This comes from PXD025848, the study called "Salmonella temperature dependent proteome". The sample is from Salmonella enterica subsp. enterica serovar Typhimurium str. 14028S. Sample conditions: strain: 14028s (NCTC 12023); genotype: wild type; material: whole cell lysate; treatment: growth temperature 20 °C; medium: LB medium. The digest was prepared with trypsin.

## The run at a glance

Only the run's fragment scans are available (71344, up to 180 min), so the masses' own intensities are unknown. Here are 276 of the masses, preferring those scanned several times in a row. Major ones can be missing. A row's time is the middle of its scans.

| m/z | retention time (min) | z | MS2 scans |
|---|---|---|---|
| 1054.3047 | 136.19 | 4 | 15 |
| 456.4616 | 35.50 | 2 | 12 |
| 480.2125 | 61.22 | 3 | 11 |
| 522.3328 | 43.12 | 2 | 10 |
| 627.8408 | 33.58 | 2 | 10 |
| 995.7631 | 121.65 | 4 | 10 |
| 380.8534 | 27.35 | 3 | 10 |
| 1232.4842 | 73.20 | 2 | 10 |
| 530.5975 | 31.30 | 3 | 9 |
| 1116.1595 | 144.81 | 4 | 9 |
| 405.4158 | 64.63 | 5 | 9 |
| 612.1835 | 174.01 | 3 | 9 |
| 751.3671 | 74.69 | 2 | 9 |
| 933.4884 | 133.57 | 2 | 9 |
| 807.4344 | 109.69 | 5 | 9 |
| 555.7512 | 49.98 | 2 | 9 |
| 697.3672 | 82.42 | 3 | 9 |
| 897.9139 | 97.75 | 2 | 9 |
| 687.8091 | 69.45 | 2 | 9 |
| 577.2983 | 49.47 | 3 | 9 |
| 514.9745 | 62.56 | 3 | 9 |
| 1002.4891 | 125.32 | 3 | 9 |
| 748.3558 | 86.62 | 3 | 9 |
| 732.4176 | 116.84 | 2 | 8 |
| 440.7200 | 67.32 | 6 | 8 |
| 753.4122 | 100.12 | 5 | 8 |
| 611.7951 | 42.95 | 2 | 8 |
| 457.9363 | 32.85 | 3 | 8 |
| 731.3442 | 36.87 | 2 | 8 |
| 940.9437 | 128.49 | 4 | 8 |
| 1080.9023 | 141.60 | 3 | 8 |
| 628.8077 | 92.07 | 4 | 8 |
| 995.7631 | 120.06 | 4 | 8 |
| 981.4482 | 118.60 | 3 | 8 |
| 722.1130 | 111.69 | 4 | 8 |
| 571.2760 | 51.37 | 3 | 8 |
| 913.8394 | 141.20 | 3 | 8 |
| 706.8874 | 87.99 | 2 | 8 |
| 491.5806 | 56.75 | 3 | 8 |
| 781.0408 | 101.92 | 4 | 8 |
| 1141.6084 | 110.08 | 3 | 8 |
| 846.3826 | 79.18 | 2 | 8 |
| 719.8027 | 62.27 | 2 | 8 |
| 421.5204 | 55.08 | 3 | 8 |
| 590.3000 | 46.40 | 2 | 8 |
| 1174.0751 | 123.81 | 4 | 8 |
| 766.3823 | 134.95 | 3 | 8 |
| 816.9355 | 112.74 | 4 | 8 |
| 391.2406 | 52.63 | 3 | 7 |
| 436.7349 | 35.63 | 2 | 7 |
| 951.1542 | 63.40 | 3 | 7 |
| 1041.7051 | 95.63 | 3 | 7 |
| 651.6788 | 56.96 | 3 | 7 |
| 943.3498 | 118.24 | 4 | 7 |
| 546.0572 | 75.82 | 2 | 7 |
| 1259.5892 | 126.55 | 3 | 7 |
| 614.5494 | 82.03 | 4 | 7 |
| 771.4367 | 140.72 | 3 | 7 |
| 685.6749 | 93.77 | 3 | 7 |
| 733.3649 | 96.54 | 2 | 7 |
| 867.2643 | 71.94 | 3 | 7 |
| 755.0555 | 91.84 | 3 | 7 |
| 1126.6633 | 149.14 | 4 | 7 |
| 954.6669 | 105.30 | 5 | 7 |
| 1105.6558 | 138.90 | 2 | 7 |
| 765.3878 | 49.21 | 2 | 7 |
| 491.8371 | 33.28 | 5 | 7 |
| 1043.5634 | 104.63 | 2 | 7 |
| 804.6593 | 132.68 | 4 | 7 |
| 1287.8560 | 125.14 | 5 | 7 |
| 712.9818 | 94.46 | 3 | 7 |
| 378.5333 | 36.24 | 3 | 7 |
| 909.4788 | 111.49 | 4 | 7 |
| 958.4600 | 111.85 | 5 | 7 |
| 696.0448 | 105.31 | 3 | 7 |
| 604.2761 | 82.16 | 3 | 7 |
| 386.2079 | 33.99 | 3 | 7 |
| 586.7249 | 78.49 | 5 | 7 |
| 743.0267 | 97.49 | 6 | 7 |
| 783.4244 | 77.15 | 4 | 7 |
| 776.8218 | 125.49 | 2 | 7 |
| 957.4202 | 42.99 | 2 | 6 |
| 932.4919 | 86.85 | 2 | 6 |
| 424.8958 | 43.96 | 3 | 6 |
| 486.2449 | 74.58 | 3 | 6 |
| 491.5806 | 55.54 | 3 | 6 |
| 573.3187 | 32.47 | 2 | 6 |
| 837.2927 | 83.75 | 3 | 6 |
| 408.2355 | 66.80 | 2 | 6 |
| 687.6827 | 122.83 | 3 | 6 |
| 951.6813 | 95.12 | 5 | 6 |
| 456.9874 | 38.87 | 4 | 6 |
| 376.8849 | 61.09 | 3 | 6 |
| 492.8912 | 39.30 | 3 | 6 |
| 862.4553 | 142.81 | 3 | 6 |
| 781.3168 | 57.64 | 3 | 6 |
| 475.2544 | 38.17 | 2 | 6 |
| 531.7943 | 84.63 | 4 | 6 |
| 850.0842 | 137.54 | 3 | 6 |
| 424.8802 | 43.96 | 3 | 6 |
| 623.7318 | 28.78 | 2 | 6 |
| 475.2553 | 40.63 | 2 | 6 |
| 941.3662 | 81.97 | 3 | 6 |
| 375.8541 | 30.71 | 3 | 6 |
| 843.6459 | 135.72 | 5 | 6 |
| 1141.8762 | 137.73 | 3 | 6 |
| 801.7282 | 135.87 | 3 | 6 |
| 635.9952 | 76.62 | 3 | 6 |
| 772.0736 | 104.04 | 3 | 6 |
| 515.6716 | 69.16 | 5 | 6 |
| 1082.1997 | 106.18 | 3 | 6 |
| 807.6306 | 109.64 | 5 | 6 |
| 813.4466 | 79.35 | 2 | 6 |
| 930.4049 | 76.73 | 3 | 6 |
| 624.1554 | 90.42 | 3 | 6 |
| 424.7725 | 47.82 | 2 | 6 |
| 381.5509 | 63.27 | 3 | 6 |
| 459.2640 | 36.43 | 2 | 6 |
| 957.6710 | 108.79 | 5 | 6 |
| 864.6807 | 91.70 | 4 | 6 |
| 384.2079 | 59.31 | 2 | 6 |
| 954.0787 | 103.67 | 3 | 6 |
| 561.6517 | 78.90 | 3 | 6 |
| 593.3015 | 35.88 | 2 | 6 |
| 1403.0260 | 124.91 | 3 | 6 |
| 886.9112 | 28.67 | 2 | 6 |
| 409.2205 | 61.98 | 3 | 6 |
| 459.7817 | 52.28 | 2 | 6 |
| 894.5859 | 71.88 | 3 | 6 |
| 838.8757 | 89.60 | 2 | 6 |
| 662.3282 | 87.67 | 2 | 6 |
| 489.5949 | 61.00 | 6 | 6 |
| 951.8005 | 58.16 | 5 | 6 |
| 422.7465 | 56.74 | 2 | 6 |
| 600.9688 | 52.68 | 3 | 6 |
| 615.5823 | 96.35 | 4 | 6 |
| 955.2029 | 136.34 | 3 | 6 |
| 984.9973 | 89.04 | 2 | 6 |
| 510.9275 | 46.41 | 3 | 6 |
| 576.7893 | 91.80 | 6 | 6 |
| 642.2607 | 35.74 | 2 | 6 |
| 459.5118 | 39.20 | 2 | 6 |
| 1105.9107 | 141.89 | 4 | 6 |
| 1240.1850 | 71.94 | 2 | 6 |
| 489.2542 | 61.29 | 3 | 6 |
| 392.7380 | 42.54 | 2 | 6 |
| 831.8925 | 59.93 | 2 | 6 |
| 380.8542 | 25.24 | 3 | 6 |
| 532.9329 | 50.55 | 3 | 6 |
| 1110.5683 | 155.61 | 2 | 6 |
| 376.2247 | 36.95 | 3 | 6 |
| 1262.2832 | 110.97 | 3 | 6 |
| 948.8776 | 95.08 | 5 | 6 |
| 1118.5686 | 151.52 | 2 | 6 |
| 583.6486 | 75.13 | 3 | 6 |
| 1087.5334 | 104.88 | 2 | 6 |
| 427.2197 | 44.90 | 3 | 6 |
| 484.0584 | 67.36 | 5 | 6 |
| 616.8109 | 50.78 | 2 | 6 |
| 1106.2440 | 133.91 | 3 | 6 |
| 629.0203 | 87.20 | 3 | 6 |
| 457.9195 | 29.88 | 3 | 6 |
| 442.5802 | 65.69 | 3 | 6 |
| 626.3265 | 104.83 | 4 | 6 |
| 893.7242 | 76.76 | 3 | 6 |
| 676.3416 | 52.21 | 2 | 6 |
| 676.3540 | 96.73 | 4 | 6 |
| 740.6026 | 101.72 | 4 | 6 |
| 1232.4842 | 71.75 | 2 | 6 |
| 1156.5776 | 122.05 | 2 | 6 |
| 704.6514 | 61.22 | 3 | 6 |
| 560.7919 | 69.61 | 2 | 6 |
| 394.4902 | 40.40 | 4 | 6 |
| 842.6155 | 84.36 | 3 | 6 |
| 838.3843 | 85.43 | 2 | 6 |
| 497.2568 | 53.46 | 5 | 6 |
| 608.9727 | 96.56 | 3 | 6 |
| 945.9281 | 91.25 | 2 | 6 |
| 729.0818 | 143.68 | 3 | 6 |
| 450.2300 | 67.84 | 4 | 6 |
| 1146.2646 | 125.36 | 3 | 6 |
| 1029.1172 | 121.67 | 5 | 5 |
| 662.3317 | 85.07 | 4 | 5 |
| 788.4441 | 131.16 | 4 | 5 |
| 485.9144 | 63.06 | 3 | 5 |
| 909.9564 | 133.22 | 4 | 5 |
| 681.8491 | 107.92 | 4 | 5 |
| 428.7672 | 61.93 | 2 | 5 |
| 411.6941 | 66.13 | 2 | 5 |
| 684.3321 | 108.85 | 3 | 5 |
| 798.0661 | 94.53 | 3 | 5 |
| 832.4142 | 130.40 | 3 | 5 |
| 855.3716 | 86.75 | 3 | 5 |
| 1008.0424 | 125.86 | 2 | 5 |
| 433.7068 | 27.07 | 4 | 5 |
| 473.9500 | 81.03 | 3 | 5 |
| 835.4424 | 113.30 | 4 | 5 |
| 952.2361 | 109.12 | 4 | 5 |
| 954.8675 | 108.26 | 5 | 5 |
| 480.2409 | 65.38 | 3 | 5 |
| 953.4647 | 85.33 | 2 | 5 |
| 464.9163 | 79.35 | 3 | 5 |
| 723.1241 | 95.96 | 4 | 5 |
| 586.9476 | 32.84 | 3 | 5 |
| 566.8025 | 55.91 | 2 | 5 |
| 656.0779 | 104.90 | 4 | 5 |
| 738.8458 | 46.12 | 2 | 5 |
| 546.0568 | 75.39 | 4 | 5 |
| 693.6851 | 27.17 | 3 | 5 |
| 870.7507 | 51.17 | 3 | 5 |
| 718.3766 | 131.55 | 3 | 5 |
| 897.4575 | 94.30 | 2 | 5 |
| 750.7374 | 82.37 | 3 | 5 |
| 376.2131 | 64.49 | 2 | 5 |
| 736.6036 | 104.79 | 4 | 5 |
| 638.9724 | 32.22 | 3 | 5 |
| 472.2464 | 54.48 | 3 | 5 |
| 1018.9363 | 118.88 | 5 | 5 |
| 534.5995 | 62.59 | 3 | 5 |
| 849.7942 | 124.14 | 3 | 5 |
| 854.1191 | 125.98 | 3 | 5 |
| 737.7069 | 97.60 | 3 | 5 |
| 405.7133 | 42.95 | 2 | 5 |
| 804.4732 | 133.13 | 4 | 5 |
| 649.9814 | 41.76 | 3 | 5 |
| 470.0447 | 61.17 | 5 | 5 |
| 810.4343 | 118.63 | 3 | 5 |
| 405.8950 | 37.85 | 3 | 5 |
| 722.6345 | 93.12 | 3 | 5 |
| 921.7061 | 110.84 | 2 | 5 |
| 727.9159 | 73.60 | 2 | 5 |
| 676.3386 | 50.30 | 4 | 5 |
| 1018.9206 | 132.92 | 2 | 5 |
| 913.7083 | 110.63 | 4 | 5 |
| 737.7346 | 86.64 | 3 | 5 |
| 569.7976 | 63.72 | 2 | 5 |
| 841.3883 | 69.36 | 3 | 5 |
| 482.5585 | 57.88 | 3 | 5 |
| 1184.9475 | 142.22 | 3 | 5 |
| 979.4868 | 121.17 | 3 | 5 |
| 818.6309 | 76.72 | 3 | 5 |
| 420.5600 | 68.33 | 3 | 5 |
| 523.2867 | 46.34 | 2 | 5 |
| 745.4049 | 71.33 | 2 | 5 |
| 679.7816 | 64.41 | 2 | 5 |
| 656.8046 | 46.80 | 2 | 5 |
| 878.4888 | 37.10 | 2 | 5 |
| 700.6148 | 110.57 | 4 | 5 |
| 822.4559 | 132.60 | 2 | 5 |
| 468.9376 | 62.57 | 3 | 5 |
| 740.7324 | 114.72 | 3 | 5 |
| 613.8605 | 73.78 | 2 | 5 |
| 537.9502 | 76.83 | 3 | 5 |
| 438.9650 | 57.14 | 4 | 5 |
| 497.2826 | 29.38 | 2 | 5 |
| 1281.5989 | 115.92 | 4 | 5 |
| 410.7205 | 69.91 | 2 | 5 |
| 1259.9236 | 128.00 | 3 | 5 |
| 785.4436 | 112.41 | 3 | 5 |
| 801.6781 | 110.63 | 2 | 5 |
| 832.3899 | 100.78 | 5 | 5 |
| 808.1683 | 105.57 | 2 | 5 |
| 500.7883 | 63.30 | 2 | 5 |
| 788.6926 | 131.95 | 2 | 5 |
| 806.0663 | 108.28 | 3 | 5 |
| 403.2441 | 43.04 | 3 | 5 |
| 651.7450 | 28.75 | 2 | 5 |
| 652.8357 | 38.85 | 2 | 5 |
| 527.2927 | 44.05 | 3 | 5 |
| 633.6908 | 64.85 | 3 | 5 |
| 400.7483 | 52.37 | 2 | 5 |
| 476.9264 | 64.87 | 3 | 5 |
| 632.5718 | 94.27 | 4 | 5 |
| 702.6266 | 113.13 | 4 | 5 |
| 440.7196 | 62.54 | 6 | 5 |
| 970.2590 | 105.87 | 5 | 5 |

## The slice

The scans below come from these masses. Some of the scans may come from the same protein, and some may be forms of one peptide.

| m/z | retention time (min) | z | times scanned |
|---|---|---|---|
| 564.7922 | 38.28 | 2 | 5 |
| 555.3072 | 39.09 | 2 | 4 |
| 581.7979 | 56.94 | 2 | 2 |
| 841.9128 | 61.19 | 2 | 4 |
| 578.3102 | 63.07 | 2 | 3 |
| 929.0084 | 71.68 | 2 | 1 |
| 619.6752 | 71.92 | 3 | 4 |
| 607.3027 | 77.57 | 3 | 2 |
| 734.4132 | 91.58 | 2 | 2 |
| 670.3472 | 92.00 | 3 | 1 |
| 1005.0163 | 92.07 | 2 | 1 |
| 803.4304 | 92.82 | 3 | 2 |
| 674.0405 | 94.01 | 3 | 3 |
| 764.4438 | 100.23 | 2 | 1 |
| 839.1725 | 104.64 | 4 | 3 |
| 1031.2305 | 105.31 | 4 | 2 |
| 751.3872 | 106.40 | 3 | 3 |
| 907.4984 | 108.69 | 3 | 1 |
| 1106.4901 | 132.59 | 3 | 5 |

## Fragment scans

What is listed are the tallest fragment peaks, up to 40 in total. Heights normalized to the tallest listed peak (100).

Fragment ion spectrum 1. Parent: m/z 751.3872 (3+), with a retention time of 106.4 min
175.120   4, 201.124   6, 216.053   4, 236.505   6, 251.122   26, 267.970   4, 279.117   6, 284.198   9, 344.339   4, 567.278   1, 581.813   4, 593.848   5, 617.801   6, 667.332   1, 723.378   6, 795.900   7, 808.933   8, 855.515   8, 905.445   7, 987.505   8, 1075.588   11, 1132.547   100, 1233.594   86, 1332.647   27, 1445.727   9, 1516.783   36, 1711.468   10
Rank 1: MFTGSIVALVTPMDEKGNVSR
Estimated confidence: 90%
Protein: 4-hydroxy-tetrahydrodipicolinate synthase (dapA, Q8ZN71)
Annotated peaks:
175.12,y1
1132.55,y10
1233.59,y11
1332.65,y12
1445.73,y13
723.38,y13^2
1516.78,y14
279.12,b2
251.12,a2
201.12,int(SI)
284.20,int(IVA)

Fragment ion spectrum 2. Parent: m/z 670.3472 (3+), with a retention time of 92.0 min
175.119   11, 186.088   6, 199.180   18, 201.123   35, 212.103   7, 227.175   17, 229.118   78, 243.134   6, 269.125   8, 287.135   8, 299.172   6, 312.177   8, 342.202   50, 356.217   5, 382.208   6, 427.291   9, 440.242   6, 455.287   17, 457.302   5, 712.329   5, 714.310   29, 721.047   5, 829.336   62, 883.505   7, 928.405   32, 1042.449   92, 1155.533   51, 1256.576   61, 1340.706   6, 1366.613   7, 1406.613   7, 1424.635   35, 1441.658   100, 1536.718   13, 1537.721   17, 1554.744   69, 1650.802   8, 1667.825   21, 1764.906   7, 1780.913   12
Rank 1: VELLIGQTLNVDC[Carbamidomethyl]NQHR
Estimated confidence: 99%
Protein: Ecotin (eco, Q8ZNH4)
Annotated peaks:
175.12,y1
312.18,y2
714.31,y5
829.34,y6
928.41,y7
1042.45,y8
1155.53,y9
1256.58,y10
1441.66,y12
1554.74,y13
1667.83,y14
1780.91,y15
229.12,b2
342.20,b3
455.29,b4
1424.64,y12-NH3
712.33,y12-H2O^2
1537.72,y13-NH3
1650.80,y14-NH3
201.12,a2
427.29,a4
186.09,int(GQ)
199.18,int(LL-CO)
227.18,int(LL)
243.13,int(EL)
269.13,int(GQT-H2O)
287.14,int(GQT)
299.17,int(IGQ)
356.22,int(ELL)

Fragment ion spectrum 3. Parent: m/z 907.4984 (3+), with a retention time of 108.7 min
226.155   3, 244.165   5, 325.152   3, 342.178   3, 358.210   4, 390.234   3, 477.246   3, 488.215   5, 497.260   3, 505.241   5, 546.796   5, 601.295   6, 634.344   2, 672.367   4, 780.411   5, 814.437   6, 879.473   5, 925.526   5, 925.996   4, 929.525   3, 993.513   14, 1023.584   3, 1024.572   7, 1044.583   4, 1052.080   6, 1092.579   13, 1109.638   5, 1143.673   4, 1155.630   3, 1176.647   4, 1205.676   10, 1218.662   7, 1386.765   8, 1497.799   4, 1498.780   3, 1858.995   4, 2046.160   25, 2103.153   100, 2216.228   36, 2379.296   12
Rank 1: GNIGYIGPVPERALQLDIAASNINPK
Estimated confidence: 90%
Protein: Xaa-Pro dipeptidase (pepQ, Q7CPD4)
Annotated peaks:
244.17,y2
358.21,y3
672.37,y6
814.44,y8
1155.63,y11
925.53,y17^2
2046.16,y19
1023.58,y19^2
2103.15,y20
1052.08,y20^2
2216.23,y21
2379.30,y22
1218.66,y23^2
342.18,b4
505.24,b5
226.16,y2-H2O
325.15,b4-NH3
488.22,b5-NH3
601.30,b6-NH3
477.25,a5
Apparently also in the isolation window: RVVYDFVNVIQGDATLNQALIKDK (3+, m/z 907.17): y3 390.23, b7 879.47, b8 993.51, b9 1092.58, y10 1143.67, y13 1386.77

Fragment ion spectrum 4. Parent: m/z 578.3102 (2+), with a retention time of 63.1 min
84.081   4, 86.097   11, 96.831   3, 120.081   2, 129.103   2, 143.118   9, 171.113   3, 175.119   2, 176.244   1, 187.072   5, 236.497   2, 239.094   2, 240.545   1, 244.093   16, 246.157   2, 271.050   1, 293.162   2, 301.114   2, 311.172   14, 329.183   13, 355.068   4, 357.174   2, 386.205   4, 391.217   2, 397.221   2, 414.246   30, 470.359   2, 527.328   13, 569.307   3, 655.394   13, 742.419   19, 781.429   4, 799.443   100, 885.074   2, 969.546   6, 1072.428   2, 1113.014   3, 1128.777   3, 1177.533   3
Rank 1: ADGIGSQLPAAR
Estimated confidence: 99%
Protein: Xaa-Pro dipeptidase (pepQ, Q7CPD4)
Annotated peaks:
175.12,y1
246.16,y2
414.25,y4
527.33,y5
655.39,y6
742.42,y7
799.44,y8
969.55,y10
187.07,b2
244.09,b3
357.17,b4
397.22,y4-NH3
781.43,y8-H2O
391.22,y8-H2O^2
329.18,a4
569.31,precursor-H2O^2
143.12,int(GI-CO)
171.11,int(GI)
386.21,int(IGSQ)
86.10,imm. L/I

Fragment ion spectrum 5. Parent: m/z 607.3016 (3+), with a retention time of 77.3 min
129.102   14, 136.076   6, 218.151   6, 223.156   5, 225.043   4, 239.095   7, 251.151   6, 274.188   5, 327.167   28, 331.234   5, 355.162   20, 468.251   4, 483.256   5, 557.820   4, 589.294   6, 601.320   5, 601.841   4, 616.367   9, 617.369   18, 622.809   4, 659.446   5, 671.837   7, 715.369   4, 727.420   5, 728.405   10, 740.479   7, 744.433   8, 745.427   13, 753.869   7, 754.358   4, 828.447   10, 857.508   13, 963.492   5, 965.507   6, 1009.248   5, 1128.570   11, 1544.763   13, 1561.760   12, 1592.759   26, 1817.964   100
Rank 1: AGVSYVDYHIQFHQR
Estimated confidence: 90%
Protein: Xaa-Pro dipeptidase (pepQ, Q7CPD4)
Annotated peaks:
715.37,y5
828.45,y6
965.51,y7
483.26,y7^2
1128.57,y8
671.84,y10^2
1592.76,y12
136.08,imm. Y

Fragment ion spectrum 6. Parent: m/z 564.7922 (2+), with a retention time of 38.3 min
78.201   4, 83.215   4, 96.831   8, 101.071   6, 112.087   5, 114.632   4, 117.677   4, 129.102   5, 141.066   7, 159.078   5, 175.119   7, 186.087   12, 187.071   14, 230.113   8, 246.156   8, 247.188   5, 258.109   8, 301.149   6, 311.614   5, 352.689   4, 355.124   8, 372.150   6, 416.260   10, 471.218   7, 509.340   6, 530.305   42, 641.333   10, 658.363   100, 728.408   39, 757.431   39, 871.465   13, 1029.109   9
Rank 1: ADANVQNAVAR
Estimated confidence: 99%
Protein: Ecotin (eco, Q8ZNH4)
Annotated peaks:
175.12,y1
246.16,y2
416.26,y4
530.31,y5
658.36,y6
757.43,y7
871.47,y8
187.07,b2
258.11,b3
372.15,b4
471.22,b5
641.33,y6-NH3
355.12,b4-NH3
159.08,a2
230.11,a3
186.09,int(AN)
101.07,imm. Q
112.09,imm. R-NH3

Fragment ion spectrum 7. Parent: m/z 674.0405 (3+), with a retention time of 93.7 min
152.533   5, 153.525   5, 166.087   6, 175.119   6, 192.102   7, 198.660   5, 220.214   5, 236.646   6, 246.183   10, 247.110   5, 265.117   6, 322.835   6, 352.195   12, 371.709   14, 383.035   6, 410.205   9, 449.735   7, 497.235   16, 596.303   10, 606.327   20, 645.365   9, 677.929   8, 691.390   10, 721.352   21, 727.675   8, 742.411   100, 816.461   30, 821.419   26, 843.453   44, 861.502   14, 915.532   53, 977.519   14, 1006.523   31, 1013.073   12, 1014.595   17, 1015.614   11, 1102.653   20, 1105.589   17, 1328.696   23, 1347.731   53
Rank 1: YNSKLPIVVYTPANVDVK
Estimated confidence: 99%
Protein: Ecotin (eco, Q8ZNH4)
Annotated peaks:
246.18,y2
645.37,y6
742.41,y7
371.71,y7^2
843.45,y8
1006.52,y9
1105.59,y10
606.33,b5
352.20,b6^2
816.46,b7
915.53,b8
1014.60,b9
247.11,int(YT-H2O)
265.12,int(YT)
497.24,int(PANVD)
596.30,int(PANVDV)

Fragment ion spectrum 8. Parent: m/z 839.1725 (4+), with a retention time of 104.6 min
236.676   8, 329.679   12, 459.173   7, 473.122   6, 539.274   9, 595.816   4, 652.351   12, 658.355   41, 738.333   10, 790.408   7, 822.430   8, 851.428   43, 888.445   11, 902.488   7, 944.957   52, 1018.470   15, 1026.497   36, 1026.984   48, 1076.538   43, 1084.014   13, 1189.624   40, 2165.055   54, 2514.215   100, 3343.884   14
Rank 1: AIAEHTDLPQILYNVPSRTGC[Carbamidomethyl]DMLPETVGR
Estimated confidence: 90%
Protein: 4-hydroxy-tetrahydrodipicolinate synthase (dapA, Q8ZN71)
Annotated peaks:
658.36,y6
329.68,y6^2
902.49,y8
944.96,y17^2
1026.50,y18^2
2165.06,y19
738.33,b7
851.43,b8
1076.54,b10
1189.62,b11
790.41,b14^2

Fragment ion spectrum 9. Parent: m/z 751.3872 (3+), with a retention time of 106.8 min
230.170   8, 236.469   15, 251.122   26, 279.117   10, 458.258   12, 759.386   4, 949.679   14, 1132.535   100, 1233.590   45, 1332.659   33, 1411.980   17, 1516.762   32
The same precursor as scan 1 and at about the same time. Shared peaks include that scan's b2, y10, y11, y12 and y14.
Rank 1: MFTGSIVALVTPMDEKGNVSR
Estimated confidence: 90%
Protein: 4-hydroxy-tetrahydrodipicolinate synthase (dapA, Q8ZN71)
Annotated peaks:
1132.54,y10
1233.59,y11
1332.66,y12
1516.76,y14
279.12,b2
251.12,a2

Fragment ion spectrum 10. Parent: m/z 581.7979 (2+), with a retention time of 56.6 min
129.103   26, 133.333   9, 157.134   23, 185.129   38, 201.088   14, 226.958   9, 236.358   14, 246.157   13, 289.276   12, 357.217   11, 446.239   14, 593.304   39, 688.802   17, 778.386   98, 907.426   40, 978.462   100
Rank 1: LAAEGQFAEAR
Estimated confidence: 99%
Protein: 4-hydroxy-tetrahydrodipicolinate synthase (dapA, Q8ZN71)
Annotated peaks:
246.16,y2
446.24,y4
593.30,y5
778.39,y7
907.43,y8
978.46,y9
185.13,b2
157.13,a2
201.09,int(AE)

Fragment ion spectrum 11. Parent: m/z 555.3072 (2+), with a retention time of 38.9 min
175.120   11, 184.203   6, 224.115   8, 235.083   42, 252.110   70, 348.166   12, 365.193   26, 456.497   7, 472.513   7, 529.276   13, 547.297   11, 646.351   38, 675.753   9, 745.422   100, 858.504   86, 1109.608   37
Rank 1: NHIVTLQER
Estimated confidence: 99%
Protein: Xaa-Pro dipeptidase (pepQ, Q7CPD4)
Annotated peaks:
175.12,y1
646.35,y5
745.42,y6
858.50,y7
252.11,b2
365.19,b3
235.08,b2-NH3
348.17,b3-NH3
547.30,b5-H2O
224.12,a2
1109.61,precursor

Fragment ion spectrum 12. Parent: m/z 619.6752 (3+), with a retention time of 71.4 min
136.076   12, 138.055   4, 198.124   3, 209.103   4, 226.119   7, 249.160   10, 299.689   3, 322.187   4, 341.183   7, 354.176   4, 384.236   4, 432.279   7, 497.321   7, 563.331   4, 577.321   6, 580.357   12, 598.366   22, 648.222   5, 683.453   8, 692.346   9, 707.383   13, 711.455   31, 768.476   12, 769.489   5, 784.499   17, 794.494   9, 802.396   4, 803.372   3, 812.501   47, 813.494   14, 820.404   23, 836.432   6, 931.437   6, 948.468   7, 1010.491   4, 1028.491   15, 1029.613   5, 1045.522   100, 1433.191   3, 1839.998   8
Rank 1: RQVITLTPQQDESTLK
Estimated confidence: 99%
Protein: Ecotin (eco, Q8ZNH4)
Annotated peaks:
577.32,y5
692.35,y6
820.40,y7
948.47,y8
1045.52,y9
384.24,b3
497.32,b4
249.16,b4^2
598.37,b5
299.69,b5^2
711.46,b6
812.50,b7
802.40,y7-H2O
803.37,y7-NH3
931.44,y8-NH3
1028.49,y9-NH3
580.36,b5-H2O
794.49,b7-H2O
683.45,a6
198.12,int(PQ-CO)
226.12,int(PQ)
354.18,int(PQQ)

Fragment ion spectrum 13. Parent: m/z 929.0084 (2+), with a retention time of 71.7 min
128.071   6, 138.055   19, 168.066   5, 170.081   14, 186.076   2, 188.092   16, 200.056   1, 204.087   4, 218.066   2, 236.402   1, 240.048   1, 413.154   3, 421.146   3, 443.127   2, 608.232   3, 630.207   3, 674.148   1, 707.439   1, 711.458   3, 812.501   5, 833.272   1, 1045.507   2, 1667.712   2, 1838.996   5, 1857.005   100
Same neutral mass as scan 12, at another charge and at about the same time. Shared peaks include that scan's b6, b7 and y9.
Rank 1: RQVITLTPQQDESTLK
Estimated confidence: 60%
Competing matches: another sequence or form (40%)
Protein: Ecotin (eco, Q8ZNH4), if the peptide is right
Annotated peaks:
1045.51,y9
711.46,b6
812.50,b7
1857.01,precursor

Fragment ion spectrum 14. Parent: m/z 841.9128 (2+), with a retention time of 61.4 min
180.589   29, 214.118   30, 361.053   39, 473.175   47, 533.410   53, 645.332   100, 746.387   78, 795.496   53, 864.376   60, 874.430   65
Rank 1: TPDQGPNVQTPAQMAK
Estimated confidence: 60%
Competing matches: another sequence or form (40%)
Protein: Succinate dehydrogenase iron-sulfur subunit (frdB, A0A0F6BAK8), if the peptide is right
Annotated peaks:
645.33,y6
746.39,y7
874.43,y8
214.12,int(NV)

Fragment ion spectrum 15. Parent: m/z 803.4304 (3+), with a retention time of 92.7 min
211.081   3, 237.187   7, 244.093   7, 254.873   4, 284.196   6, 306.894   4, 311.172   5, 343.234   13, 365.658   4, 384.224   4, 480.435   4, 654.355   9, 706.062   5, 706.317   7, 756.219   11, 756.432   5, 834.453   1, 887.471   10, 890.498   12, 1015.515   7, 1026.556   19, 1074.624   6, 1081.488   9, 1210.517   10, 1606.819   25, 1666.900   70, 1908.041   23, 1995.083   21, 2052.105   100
Relative to scan 4, this peptide measures about 1252.66 Da heavier. Recurring here: scan 4's b3. Moved by the same mass: scan 4's y4 to 1666.90 (y16 here), y6 to 1908.04 (y18 here), y7 to 1995.08 (y19 here), y8 to 2052.11 (y20 here).
Rank 1: ADGIGSQLPAARGNIGYIGPVPER
Estimated confidence: 90%
Protein: Xaa-Pro dipeptidase (pepQ, Q7CPD4)
Annotated peaks:
654.36,y6
384.22,y7^2
1666.90,y16
890.50,y17^2
1908.04,y18
1995.08,y19
2052.11,y20
1026.56,y20^2
244.09,b3

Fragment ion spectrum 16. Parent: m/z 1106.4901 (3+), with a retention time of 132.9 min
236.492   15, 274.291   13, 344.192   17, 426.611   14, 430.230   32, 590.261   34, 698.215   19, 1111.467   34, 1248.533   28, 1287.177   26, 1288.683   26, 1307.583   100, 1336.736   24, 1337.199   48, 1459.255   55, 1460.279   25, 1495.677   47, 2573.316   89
Rank 1: TLEGWGYDYYVFDNVTSPVSTMMAC[Carbamidomethyl]PEGK
Estimated confidence: 60%
Competing matches: another sequence or form (40%)
Protein: Ecotin (eco, Q8ZNH4), if the peptide is right
Annotated peaks:
430.23,y4
590.26,y5
1111.47,y10
1307.58,y12
1495.68,y14
1248.53,b10

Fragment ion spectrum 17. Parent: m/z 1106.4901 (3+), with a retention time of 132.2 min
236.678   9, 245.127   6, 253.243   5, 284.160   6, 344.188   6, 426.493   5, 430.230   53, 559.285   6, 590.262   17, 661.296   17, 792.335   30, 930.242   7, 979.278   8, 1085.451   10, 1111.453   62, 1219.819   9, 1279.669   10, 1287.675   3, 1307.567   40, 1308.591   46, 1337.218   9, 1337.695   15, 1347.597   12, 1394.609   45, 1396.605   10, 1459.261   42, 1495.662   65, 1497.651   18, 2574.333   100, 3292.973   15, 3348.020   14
Rank 1: TLEGWGYDYYVFDNVTSPVSTMMAC[Carbamidomethyl]PEGK
Estimated confidence: 90%
Protein: Ecotin (eco, Q8ZNH4)
Annotated peaks:
430.23,y4
590.26,y5
661.30,y6
792.34,y7
1111.45,y10
1307.57,y12
1394.61,y13
1495.66,y14
344.19,b3
1085.45,b9
1347.60,b11
284.16,int(SPV)

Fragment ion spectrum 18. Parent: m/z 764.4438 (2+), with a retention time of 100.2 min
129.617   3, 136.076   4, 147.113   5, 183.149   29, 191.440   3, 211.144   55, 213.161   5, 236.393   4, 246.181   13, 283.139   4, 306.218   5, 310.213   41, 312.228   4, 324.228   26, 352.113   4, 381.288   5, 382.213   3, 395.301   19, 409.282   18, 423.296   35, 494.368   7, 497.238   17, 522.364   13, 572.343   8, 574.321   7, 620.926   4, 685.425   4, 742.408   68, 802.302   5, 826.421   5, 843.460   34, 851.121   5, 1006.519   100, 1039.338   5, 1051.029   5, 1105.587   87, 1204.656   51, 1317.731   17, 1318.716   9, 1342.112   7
Compared with scan 7, the neutral mass is about 492.23 Da lighter. Recurring here: that scan's y2, y7, y8, y9 and y10. Shifted by that mass: that scan's b7 to 324.23 (b3 here), b8 to 423.30 (b4 here), b9 to 522.36 (b5 here).
Rank 1: LPIVVYTPANVDVK
Estimated confidence: 99%
Protein: Ecotin (eco, Q8ZNH4)
Annotated peaks:
147.11,y1
246.18,y2
574.32,y5
742.41,y7
843.46,y8
1006.52,y9
1105.59,y10
1204.66,y11
1317.73,y12
211.14,b2
324.23,b3
423.30,b4
522.36,b5
685.43,b6
826.42,y8-NH3
306.22,b3-H2O
183.15,a2
395.30,a4
494.37,a5
213.16,int(IV)
283.14,int(PAN)
310.21,int(PIV)
312.23,int(IVV)
409.28,int(PIVV)
497.24,int(PANVD)
572.34,int(PIVVY)
136.08,imm. Y

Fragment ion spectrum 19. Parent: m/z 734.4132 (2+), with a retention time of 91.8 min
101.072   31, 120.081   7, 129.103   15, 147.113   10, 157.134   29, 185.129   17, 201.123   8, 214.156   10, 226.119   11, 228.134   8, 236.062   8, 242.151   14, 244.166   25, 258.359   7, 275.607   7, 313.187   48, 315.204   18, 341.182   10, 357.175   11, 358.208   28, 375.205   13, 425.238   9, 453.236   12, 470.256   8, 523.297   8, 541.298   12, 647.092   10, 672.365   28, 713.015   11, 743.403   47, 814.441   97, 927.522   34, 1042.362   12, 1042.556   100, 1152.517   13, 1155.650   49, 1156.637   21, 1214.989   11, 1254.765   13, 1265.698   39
Relative to scan 3, this peptide measures about 1252.66 Da lighter. Recurring here: scan 3's y2, y3, y6 and y8.
Rank 1: ALQLDIAASNINPK
Estimated confidence: 99%
Protein: Xaa-Pro dipeptidase (pepQ, Q7CPD4)
Annotated peaks:
147.11,y1
244.17,y2
358.21,y3
672.37,y6
743.40,y7
814.44,y8
927.52,y9
1042.56,y10
185.13,b2
313.19,b3
541.30,b5
129.10,y1-H2O
341.18,y3-NH3
157.13,a2
214.16,int(LQ-CO)
228.13,int(NI)
242.15,int(LQ)
357.18,int(QLD)
101.07,imm. Q

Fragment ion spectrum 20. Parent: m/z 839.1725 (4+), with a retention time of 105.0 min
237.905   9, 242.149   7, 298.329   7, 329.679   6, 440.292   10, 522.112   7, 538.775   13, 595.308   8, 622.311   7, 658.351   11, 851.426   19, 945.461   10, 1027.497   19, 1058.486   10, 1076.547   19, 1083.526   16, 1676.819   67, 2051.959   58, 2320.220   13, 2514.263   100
Same precursor as scan 8 and at about the same time. Shared peaks include that scan's b8, y6 and y6^2.
Rank 1: AIAEHTDLPQILYNVPSRTGC[Carbamidomethyl]DMLPETVGR
Estimated confidence: 60%
Competing matches: another sequence or form (40%)
Protein: 4-hydroxy-tetrahydrodipicolinate synthase (dapA, Q8ZN71), if the peptide is right
Annotated peaks:
658.35,y6
329.68,y6^2
2051.96,y18
851.43,b8
538.78,b10^2
595.31,b11^2

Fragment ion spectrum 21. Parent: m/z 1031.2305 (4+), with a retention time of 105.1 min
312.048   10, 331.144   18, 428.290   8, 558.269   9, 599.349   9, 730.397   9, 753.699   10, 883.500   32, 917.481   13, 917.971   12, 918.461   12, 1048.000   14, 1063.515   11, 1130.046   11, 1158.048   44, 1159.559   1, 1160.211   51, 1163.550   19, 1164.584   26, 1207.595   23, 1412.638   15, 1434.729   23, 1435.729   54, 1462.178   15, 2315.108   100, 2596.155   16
Rank 1: MAQLNSPN[Deamidated]GVWTC[Carbamidomethyl]TFVGYC[Carbamidomethyl]SEVC[Carbamidomethyl]PKHVDPAAAIQQGK
Estimated confidence: 55%
Competing matches: another sequence or form (45%)
Protein: Succinate dehydrogenase iron-sulfur subunit (frdB, A0A0F6BAK8), if the peptide is right
Annotated peaks:
883.50,y9
730.40,y14^2
1048.00,y19^2
2315.11,y21
1158.05,y21^2
1207.60,y22^2
1462.18,y26^2
331.14,b3
558.27,b5

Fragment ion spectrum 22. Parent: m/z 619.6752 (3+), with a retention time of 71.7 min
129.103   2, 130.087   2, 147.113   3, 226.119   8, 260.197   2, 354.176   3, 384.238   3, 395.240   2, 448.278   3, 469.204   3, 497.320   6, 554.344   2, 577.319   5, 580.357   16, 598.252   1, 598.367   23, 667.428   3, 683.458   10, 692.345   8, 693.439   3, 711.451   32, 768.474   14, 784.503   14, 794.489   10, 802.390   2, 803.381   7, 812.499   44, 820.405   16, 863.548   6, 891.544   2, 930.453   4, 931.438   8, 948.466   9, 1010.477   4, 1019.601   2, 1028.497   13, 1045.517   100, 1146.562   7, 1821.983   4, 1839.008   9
Same precursor as scan 12 and at about the same time. Recurring here: scan 12's b5, b6, b7, y5, y6, y7, y8 and y9.
Rank 1: RQVITLTPQQDESTLK
Estimated confidence: 99%
Protein: Ecotin (eco, Q8ZNH4)
Annotated peaks:
147.11,y1
260.20,y2
448.28,y4
577.32,y5
692.35,y6
820.41,y7
948.47,y8
1045.52,y9
1146.56,y10
384.24,b3
497.32,b4
598.37,b5
711.45,b6
812.50,b7
129.10,y1-H2O
130.09,y1-NH3
802.39,y7-H2O
803.38,y7-NH3
930.45,y8-H2O
931.44,y8-NH3
1028.50,y9-NH3
580.36,b5-H2O
693.44,b6-H2O
794.49,b7-H2O
891.54,b8-H2O
1019.60,b9-H2O
683.46,a6
784.50,a7
226.12,int(PQ)
354.18,int(PQQ)
469.20,int(PQQD)

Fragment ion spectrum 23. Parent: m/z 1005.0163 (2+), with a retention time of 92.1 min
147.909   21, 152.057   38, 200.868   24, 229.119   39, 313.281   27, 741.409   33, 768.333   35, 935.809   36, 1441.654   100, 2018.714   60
Rank 1: VELLIGQTLNVDC[Carbamidomethyl]NQHR
Estimated confidence: 60%
Competing matches: another sequence or form (40%)
Protein: Ecotin (eco, Q8ZNH4), if the peptide is right
Annotated peaks:
1441.65,y12
229.12,b2

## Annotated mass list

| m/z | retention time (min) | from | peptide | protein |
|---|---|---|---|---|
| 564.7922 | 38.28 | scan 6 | ADANVQNAVAR | eco |
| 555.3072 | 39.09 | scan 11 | NHIVTLQER | pepQ |
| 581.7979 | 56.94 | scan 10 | LAAEGQFAEAR | dapA |
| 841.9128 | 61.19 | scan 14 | TPDQGPNVQTPAQMAK (uncertain) | frdB, if the peptide is right |
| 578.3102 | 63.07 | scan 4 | ADGIGSQLPAAR | pepQ |
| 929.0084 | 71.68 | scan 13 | RQVITLTPQQDESTLK (uncertain) | eco, if the peptide is right |
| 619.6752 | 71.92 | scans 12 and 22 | RQVITLTPQQDESTLK | eco |
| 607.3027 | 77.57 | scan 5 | AGVSYVDYHIQFHQR | pepQ |
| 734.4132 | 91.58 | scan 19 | ALQLDIAASNINPK | pepQ |
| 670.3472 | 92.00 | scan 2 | VELLIGQTLNVDC[Carbamidomethyl]NQHR | eco |
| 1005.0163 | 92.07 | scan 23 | VELLIGQTLNVDC[Carbamidomethyl]NQHR (uncertain) | eco, if the peptide is right |
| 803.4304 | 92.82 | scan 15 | ADGIGSQLPAARGNIGYIGPVPER | pepQ |
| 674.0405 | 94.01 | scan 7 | YNSKLPIVVYTPANVDVK | eco |
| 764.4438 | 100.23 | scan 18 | LPIVVYTPANVDVK | eco |
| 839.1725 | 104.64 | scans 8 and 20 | AIAEHTDLPQILYNVPSRTGC[Carbamidomethyl]DMLPETVGR | dapA |
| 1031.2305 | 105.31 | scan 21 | MAQLNSPN[Deamidated]GVWTC[Carbamidomethyl]TFVGYC[Carbamidomethyl]SEVC[Carbamidomethyl]PKHVDPAAAIQQGK (uncertain) | frdB, if the peptide is right |
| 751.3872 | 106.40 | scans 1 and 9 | MFTGSIVALVTPMDEKGNVSR | dapA |
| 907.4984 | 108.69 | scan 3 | GNIGYIGPVPERALQLDIAASNINPK | pepQ |
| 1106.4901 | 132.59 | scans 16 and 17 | TLEGWGYDYYVFDNVTSPVSTMMAC[Carbamidomethyl]PEGK | eco |

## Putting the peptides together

- Scans 1, 8, 9 and 10: 3 peptides of 4-hydroxy-tetrahydrodipicolinate synthase (dapA, Q8ZN71). These scans cover residues 1-21, 121-150 and 220-230 of its 292 residues. Scan 20 may belong here too.
- Scans 2, 6, 7, 12, 17, 18 and 22: 6 peptides of Ecotin (eco, Q8ZNH4). These scans cover residues 44-76, 85-113, 131-148 and 154-164 of its 164 residues. Scans 13, 16 and 23 may belong here too.
- Scans 3, 4, 5, 11, 15 and 19: 6 peptides of Xaa-Pro dipeptidase (pepQ, Q7CPD4). These scans cover residues 10-18, 112-149 and 290-304 of its 443 residues.